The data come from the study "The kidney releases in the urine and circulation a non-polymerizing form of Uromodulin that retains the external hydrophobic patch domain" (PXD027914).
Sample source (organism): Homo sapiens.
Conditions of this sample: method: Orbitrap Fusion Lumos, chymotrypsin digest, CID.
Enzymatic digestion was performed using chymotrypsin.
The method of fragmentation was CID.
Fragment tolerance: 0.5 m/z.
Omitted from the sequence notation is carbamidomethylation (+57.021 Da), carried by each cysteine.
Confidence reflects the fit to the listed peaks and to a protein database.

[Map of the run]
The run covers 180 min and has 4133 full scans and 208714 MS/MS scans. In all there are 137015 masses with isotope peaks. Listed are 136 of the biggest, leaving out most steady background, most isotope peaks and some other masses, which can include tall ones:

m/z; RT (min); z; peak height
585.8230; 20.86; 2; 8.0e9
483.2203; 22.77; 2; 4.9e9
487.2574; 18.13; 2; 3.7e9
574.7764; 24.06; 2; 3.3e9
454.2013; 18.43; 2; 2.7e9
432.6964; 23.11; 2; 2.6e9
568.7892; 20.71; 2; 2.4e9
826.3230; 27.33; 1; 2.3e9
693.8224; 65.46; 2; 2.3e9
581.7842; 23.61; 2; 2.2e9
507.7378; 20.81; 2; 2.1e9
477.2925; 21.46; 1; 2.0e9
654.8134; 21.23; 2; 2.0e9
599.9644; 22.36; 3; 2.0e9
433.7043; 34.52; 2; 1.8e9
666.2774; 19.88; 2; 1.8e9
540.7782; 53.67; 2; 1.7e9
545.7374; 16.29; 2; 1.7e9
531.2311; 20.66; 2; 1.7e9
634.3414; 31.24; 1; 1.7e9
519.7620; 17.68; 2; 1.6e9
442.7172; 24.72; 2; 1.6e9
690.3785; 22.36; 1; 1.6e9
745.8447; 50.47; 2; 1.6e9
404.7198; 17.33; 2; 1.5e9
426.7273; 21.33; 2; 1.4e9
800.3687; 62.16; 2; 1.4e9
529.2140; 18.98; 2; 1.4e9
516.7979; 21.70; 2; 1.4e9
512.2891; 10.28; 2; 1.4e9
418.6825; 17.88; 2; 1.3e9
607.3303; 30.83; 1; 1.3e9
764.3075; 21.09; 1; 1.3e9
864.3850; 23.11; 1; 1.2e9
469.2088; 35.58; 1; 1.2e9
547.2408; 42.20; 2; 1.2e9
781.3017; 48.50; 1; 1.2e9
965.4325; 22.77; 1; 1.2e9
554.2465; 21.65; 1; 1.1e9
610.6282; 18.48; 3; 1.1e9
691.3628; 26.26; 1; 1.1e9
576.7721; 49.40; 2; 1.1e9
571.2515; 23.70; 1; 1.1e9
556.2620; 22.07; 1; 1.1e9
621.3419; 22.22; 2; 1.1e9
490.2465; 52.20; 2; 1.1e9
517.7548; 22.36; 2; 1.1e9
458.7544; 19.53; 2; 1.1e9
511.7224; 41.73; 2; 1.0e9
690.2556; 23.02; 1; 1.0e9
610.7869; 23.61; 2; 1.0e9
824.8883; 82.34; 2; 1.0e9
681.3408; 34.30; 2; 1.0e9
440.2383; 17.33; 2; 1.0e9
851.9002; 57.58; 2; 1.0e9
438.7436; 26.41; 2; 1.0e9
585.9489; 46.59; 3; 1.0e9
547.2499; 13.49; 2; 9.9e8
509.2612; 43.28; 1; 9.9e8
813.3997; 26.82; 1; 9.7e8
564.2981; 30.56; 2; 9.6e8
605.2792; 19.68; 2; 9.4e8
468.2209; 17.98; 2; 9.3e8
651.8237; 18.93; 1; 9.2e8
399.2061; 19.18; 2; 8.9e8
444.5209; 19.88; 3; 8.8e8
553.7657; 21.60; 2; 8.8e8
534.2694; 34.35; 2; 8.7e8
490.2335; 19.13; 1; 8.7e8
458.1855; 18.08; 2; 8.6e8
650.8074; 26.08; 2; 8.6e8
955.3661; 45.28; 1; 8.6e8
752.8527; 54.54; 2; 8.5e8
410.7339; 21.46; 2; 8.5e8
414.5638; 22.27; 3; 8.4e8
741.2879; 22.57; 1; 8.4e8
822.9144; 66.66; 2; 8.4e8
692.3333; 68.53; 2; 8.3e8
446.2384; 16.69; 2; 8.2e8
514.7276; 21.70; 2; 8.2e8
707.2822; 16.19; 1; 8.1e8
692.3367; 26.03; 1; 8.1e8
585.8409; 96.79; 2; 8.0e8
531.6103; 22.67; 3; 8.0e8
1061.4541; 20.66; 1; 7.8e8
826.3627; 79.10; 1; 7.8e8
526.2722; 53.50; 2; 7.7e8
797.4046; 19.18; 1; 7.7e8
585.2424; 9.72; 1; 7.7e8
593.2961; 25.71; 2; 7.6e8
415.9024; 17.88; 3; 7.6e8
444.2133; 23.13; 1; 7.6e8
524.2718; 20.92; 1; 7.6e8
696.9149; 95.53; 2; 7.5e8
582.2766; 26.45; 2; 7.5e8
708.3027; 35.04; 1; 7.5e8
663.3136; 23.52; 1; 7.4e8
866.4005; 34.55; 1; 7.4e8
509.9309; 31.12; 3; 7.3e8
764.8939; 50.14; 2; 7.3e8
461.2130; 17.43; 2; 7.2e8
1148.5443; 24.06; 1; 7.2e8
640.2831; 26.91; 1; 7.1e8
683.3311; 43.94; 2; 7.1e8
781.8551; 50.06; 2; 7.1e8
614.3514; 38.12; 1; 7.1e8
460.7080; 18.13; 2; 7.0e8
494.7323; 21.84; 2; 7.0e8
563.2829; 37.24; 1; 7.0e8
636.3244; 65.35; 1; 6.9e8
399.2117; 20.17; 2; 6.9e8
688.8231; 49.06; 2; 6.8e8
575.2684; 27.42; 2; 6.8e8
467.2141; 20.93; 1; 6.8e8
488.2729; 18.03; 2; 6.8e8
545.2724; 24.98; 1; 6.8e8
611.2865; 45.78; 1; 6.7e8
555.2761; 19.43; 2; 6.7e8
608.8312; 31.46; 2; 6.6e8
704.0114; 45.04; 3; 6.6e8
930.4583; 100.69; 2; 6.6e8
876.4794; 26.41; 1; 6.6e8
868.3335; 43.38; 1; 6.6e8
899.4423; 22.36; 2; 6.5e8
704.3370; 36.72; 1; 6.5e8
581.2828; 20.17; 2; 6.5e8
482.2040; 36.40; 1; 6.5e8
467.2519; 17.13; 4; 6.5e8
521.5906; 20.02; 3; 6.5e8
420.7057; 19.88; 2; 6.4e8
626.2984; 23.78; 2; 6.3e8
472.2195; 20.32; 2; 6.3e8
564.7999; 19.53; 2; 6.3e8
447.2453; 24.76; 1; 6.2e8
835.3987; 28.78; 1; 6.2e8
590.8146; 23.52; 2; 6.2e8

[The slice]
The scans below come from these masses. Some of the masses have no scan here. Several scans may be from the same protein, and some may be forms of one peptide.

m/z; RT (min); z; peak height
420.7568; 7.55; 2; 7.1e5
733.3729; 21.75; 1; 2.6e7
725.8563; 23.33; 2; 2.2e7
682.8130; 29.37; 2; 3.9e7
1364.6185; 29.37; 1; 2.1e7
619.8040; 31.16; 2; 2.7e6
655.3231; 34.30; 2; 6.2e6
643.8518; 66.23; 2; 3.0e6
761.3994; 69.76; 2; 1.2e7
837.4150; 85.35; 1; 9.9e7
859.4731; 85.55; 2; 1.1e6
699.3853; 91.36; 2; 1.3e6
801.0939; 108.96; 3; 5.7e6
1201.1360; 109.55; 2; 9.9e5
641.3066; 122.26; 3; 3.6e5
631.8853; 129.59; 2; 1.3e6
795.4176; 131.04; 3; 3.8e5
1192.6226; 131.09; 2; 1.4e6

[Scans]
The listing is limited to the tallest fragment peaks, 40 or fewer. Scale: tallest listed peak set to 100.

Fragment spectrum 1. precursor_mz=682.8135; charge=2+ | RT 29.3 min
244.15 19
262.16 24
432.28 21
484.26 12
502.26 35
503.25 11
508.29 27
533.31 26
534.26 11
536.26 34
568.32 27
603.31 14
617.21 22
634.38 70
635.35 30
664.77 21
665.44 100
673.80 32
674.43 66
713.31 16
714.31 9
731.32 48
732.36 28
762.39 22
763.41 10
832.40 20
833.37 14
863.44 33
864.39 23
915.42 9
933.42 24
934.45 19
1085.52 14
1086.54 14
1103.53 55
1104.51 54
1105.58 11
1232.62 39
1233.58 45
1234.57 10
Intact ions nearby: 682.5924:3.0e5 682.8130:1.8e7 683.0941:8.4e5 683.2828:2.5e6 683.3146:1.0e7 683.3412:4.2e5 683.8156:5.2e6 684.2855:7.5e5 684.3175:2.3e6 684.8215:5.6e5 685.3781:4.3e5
Candidate: EVDGTTQTTGIEN
Confidence: 0.99
Other candidates: none close
Annotated peaks:
ion	m/z
y2-H2O	244.15
y2	262.16
y4	432.28
b5-H2O	484.26
b5	502.26
b5 13C	503.25
y5	533.31
y5 13C	534.26
b6	603.31
y6-NH3	617.21
y6	634.38
y6 13C	635.35
prec-H2O 2+	673.80
b7-H2O	713.31
b7	731.32
b7 13C	732.36
y7	762.39
y7 13C	763.41
b8	832.40
b8 13C	833.37
y8	863.44
y8 13C	864.39
b9-H2O	915.42
b9	933.42
b11-H2O	1085.52
b11-NH3	1086.54
b11	1103.53
b12	1232.62

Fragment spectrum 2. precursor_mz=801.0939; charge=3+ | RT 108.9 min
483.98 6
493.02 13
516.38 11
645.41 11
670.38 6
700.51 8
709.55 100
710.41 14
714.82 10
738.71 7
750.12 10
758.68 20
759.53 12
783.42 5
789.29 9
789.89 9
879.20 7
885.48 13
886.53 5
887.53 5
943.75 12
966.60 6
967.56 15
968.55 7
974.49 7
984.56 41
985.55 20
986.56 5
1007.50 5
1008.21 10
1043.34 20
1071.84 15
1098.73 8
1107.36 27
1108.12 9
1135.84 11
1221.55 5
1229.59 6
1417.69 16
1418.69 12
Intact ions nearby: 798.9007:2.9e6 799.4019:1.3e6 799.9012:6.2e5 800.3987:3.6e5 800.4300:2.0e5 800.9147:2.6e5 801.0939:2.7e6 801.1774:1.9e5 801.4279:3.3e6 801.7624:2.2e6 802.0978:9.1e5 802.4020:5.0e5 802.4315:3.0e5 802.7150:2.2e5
Candidate: QKLSDVTLVPVSCSELEKAGAGL
Confidence: 0.99
Other candidates: none close
From: Putative hydrolase DDAH2 (DDAH2, O95865)
Annotated peaks:
ion	m/z
b9 2+	493.02
y6	516.38
y7	645.41
y14-H2O 2+	700.51
y14 2+	709.55
b13 2+ or b20 3+	714.82
y15-H2O 2+	750.12
b16 2+	879.20
b8	885.48
b8 13C	886.53
y9	887.53
b17 2+	943.75
b9-H2O	966.60
b9-NH3	967.56
b9-NH3 13C	968.55
y10	974.49
b9	984.56
b9 13C	985.55
b19 2+	1043.34
b20 2+	1071.84
b21 2+	1107.36
b22 2+	1135.84
y12	1221.55
y14	1417.69
y14 13C	1418.69

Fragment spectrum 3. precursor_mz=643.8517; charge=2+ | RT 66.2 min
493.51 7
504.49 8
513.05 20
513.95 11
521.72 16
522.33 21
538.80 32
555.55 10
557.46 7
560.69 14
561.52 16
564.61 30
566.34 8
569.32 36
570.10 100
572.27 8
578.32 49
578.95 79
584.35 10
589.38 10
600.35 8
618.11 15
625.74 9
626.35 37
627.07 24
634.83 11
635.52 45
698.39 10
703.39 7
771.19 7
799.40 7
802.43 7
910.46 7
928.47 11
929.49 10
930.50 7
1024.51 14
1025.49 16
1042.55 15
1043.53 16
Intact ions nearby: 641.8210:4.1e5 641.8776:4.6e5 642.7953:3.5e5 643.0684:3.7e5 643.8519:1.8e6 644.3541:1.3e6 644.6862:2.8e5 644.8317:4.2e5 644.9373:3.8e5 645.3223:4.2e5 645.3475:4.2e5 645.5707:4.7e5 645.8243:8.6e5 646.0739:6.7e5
Candidate: ENLKVNTENLL
Confidence: 0.99
Other candidates: none close
From: Phenazine biosynthesis-like domain-containing protein (PBLD, P30039)
Annotated peaks:
ion	m/z
b5-H2O	566.34
y5-NH3	572.27
b10 2+	578.32
b5	584.35
y5	589.38
prec-H2O 2+	634.83
b6	698.39
y6	703.39
b7	799.40
y7	802.43
b8-H2O	910.46
b8	928.47
b9-H2O	1024.51
b9	1042.55
y9	1043.53

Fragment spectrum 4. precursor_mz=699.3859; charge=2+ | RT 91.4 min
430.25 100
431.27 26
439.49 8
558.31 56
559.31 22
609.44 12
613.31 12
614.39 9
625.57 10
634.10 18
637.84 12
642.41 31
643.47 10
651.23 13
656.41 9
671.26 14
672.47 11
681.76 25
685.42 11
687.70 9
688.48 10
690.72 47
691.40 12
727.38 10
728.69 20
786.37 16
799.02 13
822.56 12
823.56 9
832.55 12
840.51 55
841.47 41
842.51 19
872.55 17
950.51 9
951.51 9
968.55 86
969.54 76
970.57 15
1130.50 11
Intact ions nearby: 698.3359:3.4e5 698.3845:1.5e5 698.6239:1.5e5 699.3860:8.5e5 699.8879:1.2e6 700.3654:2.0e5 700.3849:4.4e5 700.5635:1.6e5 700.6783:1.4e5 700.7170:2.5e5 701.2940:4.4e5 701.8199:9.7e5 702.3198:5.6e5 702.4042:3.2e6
Candidate: LVETGGGLIQPGGSL
Confidence: 0.90
Other candidates: none close
From: Immunoglobulin alpha-2 heavy chain (P0DOX2) (or a close relative)
Annotated peaks:
ion	m/z
y5	430.25
y5 13C	431.27
y6	558.31
y6 13C	559.31
y7	671.26
prec-H2O 2+	690.72
b8	727.38
b9-H2O	822.56
b9	840.51
y9	841.47
y9 13C	842.51
b10-H2O	950.51
b10-NH3	951.51
b10	968.55

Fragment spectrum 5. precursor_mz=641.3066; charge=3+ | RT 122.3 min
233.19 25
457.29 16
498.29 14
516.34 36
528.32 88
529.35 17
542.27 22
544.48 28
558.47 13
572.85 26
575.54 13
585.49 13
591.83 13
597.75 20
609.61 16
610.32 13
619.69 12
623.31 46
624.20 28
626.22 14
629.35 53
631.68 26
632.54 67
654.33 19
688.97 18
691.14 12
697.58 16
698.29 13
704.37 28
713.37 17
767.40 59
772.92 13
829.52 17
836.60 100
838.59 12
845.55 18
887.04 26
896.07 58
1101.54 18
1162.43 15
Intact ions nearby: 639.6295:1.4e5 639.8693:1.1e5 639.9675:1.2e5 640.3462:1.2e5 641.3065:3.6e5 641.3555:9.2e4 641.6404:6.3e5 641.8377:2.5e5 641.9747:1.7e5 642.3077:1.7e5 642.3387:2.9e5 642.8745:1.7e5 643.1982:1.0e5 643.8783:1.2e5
Candidate: VFPLAPCCGDTPSSTVTL
Confidence: 0.60
Other candidates: none of these - 0.40
Annotated peaks:
ion	m/z
y2	233.19
b4	457.29
b5	528.32
b5 13C	529.35
b11 2+	609.61
y7	704.37
b7-H2O	767.40
b16-H2O 2+	836.60
b16 2+	845.55
b17-H2O 2+	887.04
b17 2+	896.07

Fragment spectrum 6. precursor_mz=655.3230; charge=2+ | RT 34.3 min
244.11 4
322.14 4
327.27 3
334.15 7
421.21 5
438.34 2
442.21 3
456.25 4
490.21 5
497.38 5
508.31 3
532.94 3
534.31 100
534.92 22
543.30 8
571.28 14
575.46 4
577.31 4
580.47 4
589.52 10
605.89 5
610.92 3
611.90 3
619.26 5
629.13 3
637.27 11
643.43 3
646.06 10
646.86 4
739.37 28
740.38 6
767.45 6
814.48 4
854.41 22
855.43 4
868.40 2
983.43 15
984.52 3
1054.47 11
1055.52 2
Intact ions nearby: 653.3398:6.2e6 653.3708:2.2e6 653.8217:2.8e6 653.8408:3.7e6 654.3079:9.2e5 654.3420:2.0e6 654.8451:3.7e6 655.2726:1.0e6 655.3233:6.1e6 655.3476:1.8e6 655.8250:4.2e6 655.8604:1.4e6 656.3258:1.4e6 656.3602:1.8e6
Candidate: VGVAEDPVTGSAHA
Confidence: 0.99
Other candidates: none close
From: Phenazine biosynthesis-like domain-containing protein (PBLD, P30039)
Annotated peaks:
ion	m/z
b4	327.27
b5-H2O	438.34
y5	442.21
b5	456.25
b6	571.28
y12 2+	577.31
y13 2+	605.89
prec-H2O 2+	646.06
y8	739.37
y8 13C	740.38
b8	767.45
y9	854.41
y9 13C	855.43
b9	868.40
y10	983.43
y11	1054.47

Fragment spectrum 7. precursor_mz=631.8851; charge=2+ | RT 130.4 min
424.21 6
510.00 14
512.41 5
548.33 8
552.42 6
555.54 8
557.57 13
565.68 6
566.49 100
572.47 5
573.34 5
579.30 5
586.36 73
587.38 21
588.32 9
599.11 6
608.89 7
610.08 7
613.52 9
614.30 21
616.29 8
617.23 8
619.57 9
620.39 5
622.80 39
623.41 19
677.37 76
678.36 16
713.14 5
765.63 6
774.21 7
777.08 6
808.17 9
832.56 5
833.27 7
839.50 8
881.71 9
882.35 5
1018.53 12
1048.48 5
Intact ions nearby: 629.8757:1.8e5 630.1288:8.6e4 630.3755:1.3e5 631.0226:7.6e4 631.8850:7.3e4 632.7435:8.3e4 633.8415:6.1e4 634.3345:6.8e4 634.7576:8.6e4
Candidate: RPGLPGVPPFLL
Confidence: 0.90
Other candidates: none close
From: Putative hydrolase DDAH2 (DDAH2, O95865)
Annotated peaks:
ion	m/z
b4	424.21
b10 2+	510.00
b11 2+	566.49
y5	586.36
y5 13C	587.38
prec-H2O 2+	622.80
b7	677.37
b7 13C	678.36
y8	839.50
b10	1018.53

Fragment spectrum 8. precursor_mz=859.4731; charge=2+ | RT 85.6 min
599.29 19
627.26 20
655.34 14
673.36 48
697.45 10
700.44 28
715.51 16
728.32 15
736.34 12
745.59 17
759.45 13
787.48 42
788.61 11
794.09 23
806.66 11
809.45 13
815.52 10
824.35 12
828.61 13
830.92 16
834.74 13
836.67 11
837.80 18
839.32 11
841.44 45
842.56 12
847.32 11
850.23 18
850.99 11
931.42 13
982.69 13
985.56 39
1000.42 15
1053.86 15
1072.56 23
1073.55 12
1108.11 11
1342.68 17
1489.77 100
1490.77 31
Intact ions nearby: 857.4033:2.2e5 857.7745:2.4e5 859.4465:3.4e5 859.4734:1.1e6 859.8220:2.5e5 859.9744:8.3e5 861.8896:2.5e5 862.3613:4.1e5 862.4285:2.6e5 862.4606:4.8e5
Candidate: TVTVSSASPTSPKVFPL
Confidence: 0.99
Other candidates: none close
From: Immunoglobulin alpha-2 heavy chain (P0DOX2)
Annotated peaks:
ion	m/z
y6	700.44
b15 2+	745.59
y15 2+	759.45
y7	787.48
y7 13C	788.61
b16 2+	794.09
b10	931.42
y9	985.56
b11-H2O	1000.42
y10	1072.56
y10 13C	1073.55
b14	1342.68
b15	1489.77
b15 13C	1490.77

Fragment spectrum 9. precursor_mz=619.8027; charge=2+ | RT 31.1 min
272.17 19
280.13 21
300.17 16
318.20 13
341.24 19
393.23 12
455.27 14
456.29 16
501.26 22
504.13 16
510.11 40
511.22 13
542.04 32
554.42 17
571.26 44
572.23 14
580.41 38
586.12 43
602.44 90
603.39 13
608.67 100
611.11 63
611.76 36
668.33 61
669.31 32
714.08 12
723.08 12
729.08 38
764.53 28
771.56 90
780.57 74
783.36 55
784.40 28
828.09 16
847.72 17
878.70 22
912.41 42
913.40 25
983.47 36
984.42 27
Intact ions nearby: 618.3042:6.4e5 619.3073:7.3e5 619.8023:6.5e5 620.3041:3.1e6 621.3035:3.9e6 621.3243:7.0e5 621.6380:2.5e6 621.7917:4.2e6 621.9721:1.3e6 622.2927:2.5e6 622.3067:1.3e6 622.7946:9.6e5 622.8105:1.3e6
Compared with scan 6, this peptide measures about 71.04 Da lighter. Recurring here: that scan's b5. Moved by the same mass, divided by the ion's charge: scan 6's y8 to 668.33 (y7 here), y9 to 783.36 (y8 here), y10 to 912.41 (y9 here), y11 to 983.47 (y10 here), y12 2+ to 542.04 (y11 2+ here).
Candidate: VGVAEDPVTGSAH
Confidence: 0.99
Other candidates: none close
From: Phenazine biosynthesis-like domain-containing protein (PBLD, P30039)
Annotated peaks:
ion	m/z
b5	456.29
y11 2+	542.04
y6	571.26
y6 13C	572.23
prec-H2O 2+	611.11
prec-NH3 2+	611.76
y7	668.33
y7 13C	669.31
y8	783.36
y8 13C	784.40
y9	912.41
y9 13C	913.40
y10	983.47
y10 13C	984.42

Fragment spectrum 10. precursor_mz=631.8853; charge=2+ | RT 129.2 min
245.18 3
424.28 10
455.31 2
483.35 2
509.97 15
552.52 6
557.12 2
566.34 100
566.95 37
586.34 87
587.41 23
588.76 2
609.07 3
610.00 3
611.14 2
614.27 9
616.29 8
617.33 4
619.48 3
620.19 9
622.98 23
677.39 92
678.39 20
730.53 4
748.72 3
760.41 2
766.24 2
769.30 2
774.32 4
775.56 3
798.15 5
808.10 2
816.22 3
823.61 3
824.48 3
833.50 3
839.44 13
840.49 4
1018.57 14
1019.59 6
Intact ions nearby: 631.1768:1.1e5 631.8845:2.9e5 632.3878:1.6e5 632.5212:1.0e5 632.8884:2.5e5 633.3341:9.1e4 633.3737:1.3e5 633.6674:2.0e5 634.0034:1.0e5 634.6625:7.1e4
Same precursor as scan 7. The peaks in common include scan 7's b4, b7, b10, b10 2+, b11 2+, y5 and y8.
Candidate: RPGLPGVPPFLL
Confidence: 0.90
Other candidates: none close
From: Putative hydrolase DDAH2 (DDAH2, O95865)
Annotated peaks:
ion	m/z
y2	245.18
b4	424.28
b10 2+	509.97
b11 2+	566.34
y5	586.34
y5 13C	587.41
prec-H2O 2+	622.98
b7	677.39
b7 13C	678.39
b8	774.32
y8	839.44
y8 13C	840.49
b10	1018.57
b10 13C	1019.59

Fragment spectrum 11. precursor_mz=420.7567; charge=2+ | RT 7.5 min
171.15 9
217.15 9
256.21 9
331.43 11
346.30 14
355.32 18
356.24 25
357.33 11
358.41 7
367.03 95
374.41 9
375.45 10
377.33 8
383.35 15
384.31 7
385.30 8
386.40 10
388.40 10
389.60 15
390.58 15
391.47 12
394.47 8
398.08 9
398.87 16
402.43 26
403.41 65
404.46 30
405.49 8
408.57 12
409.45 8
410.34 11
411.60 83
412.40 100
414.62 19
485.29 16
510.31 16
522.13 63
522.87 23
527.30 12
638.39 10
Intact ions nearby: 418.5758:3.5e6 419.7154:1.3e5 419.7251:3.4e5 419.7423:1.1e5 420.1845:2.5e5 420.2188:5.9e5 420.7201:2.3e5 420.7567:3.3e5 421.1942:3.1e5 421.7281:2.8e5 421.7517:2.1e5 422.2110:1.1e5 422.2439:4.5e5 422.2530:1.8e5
Candidate: RQAPGKAL
Confidence: 0.99
Other candidates: none close
From: Immunoglobulin alpha-2 heavy chain (P0DOX2)
Annotated peaks:
ion	m/z
y3	331.43
b3	356.24
y4	388.40
prec-H2O 2+	411.60
y5	485.29
b5	510.31
b6	638.39

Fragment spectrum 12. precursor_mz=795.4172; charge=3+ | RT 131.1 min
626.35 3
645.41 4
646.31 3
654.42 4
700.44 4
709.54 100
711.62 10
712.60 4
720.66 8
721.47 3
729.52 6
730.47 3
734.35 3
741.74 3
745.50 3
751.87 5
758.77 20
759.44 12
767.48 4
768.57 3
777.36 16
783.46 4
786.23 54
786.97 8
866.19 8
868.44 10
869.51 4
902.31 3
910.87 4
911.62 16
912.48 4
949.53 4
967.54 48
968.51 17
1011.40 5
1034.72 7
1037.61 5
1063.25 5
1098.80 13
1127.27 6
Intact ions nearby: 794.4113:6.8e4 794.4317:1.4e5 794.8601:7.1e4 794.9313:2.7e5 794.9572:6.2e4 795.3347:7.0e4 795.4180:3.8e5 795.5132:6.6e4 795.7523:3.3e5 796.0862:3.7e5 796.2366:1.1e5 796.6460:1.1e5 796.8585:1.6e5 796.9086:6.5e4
Against scan 2, this peptide measures about 17.03 Da lighter. The peaks in common include scan 2's y7 and y14 2+. Moved by the same mass, divided by the ion's charge: scan 2's b8 to 868.44, b9 to 967.54, b19 2+ to 1034.72, b20 2+ to 1063.25, b21 2+ to 1098.80.
Candidate: (pyro)-QKLSDVTLVPVSCSELEKAGAGL
Confidence: 0.90
Other candidates: none close
From: Putative hydrolase DDAH2 (DDAH2, O95865)
Annotated peaks:
ion	m/z
y7	645.41
b6	654.42
y14 2+	709.54
y15 2+ or y22 3+	758.77
y17 2+	866.19
b8	868.44
b9-H2O	949.53
b9	967.54
b9 13C	968.51
b19 2+	1034.72
b20 2+	1063.25
b21 2+	1098.80
b22 2+	1127.27

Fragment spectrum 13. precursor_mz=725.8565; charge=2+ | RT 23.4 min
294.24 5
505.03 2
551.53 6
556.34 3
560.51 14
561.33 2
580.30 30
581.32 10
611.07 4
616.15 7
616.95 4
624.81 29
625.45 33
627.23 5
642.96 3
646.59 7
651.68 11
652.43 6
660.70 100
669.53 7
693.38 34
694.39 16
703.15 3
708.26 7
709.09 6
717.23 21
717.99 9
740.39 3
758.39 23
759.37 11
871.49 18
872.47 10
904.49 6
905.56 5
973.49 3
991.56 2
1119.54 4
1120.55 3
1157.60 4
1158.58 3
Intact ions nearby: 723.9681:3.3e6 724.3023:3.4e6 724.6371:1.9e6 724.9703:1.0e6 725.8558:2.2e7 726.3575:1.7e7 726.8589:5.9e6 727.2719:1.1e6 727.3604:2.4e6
Candidate: HRGGGDLPNSQEAL
Confidence: 0.99
Other candidates: none close
From: Putative hydrolase DDAH2 (DDAH2, O95865)
Annotated peaks:
ion	m/z
b2	294.24
b11 2+	560.51
b6	580.30
b6 13C	581.32
b12 2+	624.81
b13 2+	660.70
b7	693.38
b7 13C	694.39
y7-H2O	740.39
y7	758.39
y7 13C	759.37
y8	871.49
y8 13C	872.47
b9	904.49
b10-H2O	973.49
b10	991.56
b11	1119.54
b11 13C	1120.55
y12	1157.60
y12 13C	1158.58

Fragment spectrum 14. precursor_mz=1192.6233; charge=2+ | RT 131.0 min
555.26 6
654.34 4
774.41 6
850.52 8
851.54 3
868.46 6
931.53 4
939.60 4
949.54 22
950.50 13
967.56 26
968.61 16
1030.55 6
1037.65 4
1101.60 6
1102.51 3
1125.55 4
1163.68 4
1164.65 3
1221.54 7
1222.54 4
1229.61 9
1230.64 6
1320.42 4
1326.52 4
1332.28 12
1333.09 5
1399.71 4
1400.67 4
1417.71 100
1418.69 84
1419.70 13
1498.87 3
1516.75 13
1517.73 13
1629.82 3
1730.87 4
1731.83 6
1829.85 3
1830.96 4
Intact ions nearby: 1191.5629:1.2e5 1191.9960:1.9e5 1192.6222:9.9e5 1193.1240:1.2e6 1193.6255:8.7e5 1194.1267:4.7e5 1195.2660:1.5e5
Same neutral mass as scan 12, in a different charge state and at about the same time. Recurring here: scan 12's b6, b8 and b9.
Candidate: (pyro)-QKLSDVTLVPVSCSELEKAGAGL
Confidence: 0.90
Other candidates: none close
From: Putative hydrolase DDAH2 (DDAH2, O95865)
Annotated peaks:
ion	m/z
b5	555.26
b6	654.34
b8-H2O	850.52
b8	868.46
a9	939.60
b9-H2O	949.54
b9	967.56
b9 13C	968.61
b11	1163.68
b11 13C	1164.65
y12	1221.54
y12 13C	1222.54
y14-H2O	1399.71
y14-NH3	1400.67
y14	1417.71
y14 13C	1418.69
y15-H2O	1498.87
y15	1516.75
y15 13C	1517.73
y16	1629.82
y17	1730.87
y18	1829.85
y18 13C	1830.96

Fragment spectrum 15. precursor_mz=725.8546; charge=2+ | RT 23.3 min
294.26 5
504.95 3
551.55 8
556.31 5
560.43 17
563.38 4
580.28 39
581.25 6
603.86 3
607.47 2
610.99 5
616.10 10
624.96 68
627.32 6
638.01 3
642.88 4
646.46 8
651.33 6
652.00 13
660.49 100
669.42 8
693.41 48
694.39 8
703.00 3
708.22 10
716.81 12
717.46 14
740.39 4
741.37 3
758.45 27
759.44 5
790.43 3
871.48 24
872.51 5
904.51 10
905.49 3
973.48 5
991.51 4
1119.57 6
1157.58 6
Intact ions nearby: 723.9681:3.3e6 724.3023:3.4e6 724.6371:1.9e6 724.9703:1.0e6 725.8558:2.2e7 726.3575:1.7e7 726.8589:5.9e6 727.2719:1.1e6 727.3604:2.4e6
The same precursor as scan 13 and at about the same time. Recurring here: scan 13's b10, b11, b11 2+, b12 2+, b13 2+, y7, y8 and y12.
Candidate: HRGGGDLPNSQEAL
Confidence: 0.99
Other candidates: none close
From: Putative hydrolase DDAH2 (DDAH2, O95865)
Annotated peaks:
ion	m/z
b2	294.26
b11 2+	560.43
b6-NH3	563.38
b6	580.28
b6 13C	581.25
b12 2+	624.96
b13 2+	660.49
b7	693.41
b7 13C	694.39
prec-H2O 2+	716.81
y7-H2O	740.39
y7	758.45
y7 13C	759.44
b8	790.43
y8	871.48
y8 13C	872.51
b9	904.51
b9 13C	905.49
b10-H2O	973.48
b10	991.51
b11	1119.57
y12	1157.58

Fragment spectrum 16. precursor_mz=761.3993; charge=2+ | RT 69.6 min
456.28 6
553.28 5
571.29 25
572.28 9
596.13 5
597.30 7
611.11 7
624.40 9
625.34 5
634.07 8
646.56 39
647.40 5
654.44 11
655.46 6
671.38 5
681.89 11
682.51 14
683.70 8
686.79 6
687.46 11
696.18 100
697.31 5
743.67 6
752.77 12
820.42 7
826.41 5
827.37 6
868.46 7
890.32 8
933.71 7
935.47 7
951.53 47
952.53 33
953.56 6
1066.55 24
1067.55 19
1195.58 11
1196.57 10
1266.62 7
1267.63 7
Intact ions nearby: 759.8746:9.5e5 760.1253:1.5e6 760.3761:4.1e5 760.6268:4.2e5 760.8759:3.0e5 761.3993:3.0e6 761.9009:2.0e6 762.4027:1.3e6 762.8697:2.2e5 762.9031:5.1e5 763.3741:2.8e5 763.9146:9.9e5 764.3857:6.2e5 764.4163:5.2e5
Against scan 6, the neutral mass is about 212.15 Da heavier. The peaks in common include scan 6's b5, b6 and b9. Shifted by that mass: that scan's y5 to 654.44 (y7 here), y8 to 951.53 (y10 here), y9 to 1066.55 (y11 here), y10 to 1195.58 (y12 here), y11 to 1266.62 (y13 here).
Candidate: VGVAEDPVTGSAHAVL
Confidence: 0.99
Other candidates: none close
From: Phenazine biosynthesis-like domain-containing protein (PBLD, P30039)
Annotated peaks:
ion	m/z
b5	456.28
b6-H2O	553.28
b6	571.29
b6 13C	572.28
y6	597.30
y13 2+	634.07
b14 2+	646.56
y7	654.44
y7 13C	655.46
b15 2+	696.18
b9	868.46
y10	951.53
y10 13C	952.53
y11	1066.55
y11 13C	1067.55
y12	1195.58
y12 13C	1196.57
y13	1266.62

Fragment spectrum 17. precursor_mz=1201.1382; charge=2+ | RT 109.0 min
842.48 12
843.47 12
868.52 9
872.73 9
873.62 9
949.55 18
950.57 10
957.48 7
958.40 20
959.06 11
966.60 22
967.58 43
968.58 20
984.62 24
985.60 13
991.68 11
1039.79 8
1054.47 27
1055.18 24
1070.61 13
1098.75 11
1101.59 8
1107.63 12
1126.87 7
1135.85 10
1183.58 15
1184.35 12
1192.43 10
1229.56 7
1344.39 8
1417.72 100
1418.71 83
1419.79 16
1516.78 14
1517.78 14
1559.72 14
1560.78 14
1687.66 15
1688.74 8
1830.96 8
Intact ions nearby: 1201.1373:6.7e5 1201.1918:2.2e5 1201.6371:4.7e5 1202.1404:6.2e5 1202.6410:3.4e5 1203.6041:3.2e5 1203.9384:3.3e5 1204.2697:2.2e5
Same neutral mass as scan 2, at another charge and at about the same time. The peaks in common include scan 2's b9, b22 2+ and y14.
Candidate: QKLSDVTLVPVSCSELEKAGAGL
Confidence: 0.60
Other candidates: none of these - 0.40
From: Putative hydrolase DDAH2 (DDAH2, O95865), if the peptide is right
Annotated peaks:
ion	m/z
b8-NH3	868.52
y10-NH3	957.48
b9-H2O	966.60
b9-NH3	967.58
b9-NH3 13C	968.58
b9	984.62
b9 13C	985.60
b22-H2O 2+	1126.87
b22 2+	1135.85
prec-H2O 2+	1192.43
y14	1417.72
y14 13C	1418.71
y15	1516.78
y15 13C	1517.78

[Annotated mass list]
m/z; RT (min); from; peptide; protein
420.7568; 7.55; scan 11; RQAPGKAL; Immunoglobulin alpha-2 heavy chain (P0DOX2)
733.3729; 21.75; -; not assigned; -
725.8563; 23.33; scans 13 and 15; HRGGGDLPNSQEAL; DDAH2
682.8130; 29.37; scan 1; EVDGTTQTTGIEN; -
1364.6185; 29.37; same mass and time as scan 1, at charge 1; EVDGTTQTTGIEN; -
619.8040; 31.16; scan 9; VGVAEDPVTGSAH; PBLD
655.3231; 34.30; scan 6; VGVAEDPVTGSAHA; PBLD
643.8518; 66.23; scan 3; ENLKVNTENLL; PBLD
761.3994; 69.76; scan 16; VGVAEDPVTGSAHAVL; PBLD
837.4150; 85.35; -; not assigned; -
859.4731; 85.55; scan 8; TVTVSSASPTSPKVFPL; Immunoglobulin alpha-2 heavy chain (P0DOX2)
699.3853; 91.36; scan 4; LVETGGGLIQPGGSL; Immunoglobulin alpha-2 heavy chain (P0DOX2) (or a close relative)
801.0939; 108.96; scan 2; QKLSDVTLVPVSCSELEKAGAGL; DDAH2
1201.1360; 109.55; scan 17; QKLSDVTLVPVSCSELEKAGAGL (uncertain); DDAH2, if the peptide is right
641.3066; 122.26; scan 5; VFPLAPCCGDTPSSTVTL (uncertain); -
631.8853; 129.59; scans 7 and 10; RPGLPGVPPFLL; DDAH2
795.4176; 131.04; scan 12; (pyro)-QKLSDVTLVPVSCSELEKAGAGL; DDAH2
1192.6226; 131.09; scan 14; (pyro)-QKLSDVTLVPVSCSELEKAGAGL; DDAH2

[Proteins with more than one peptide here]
- Scans 2, 7, 10, 12, 13, 14 and 15: 3 peptides of Putative hydrolase DDAH2 (DDAH2, O95865). These scans cover residues 224-272 of its 285 residues. Scan 17 may belong here too.
- Scans 3, 6, 9 and 16: 4 peptides of Phenazine biosynthesis-like domain-containing protein (PBLD, P30039). These scans cover residues 175-185 and 222-237 of its 288 residues.
- Scans 4, 8 and 11: 3 peptides of Immunoglobulin alpha-2 heavy chain (P0DOX2). These scans cover residues 4-18, 38-45 and 110-126 of its 455 residues. 1 of the peptides could also come from a close relative.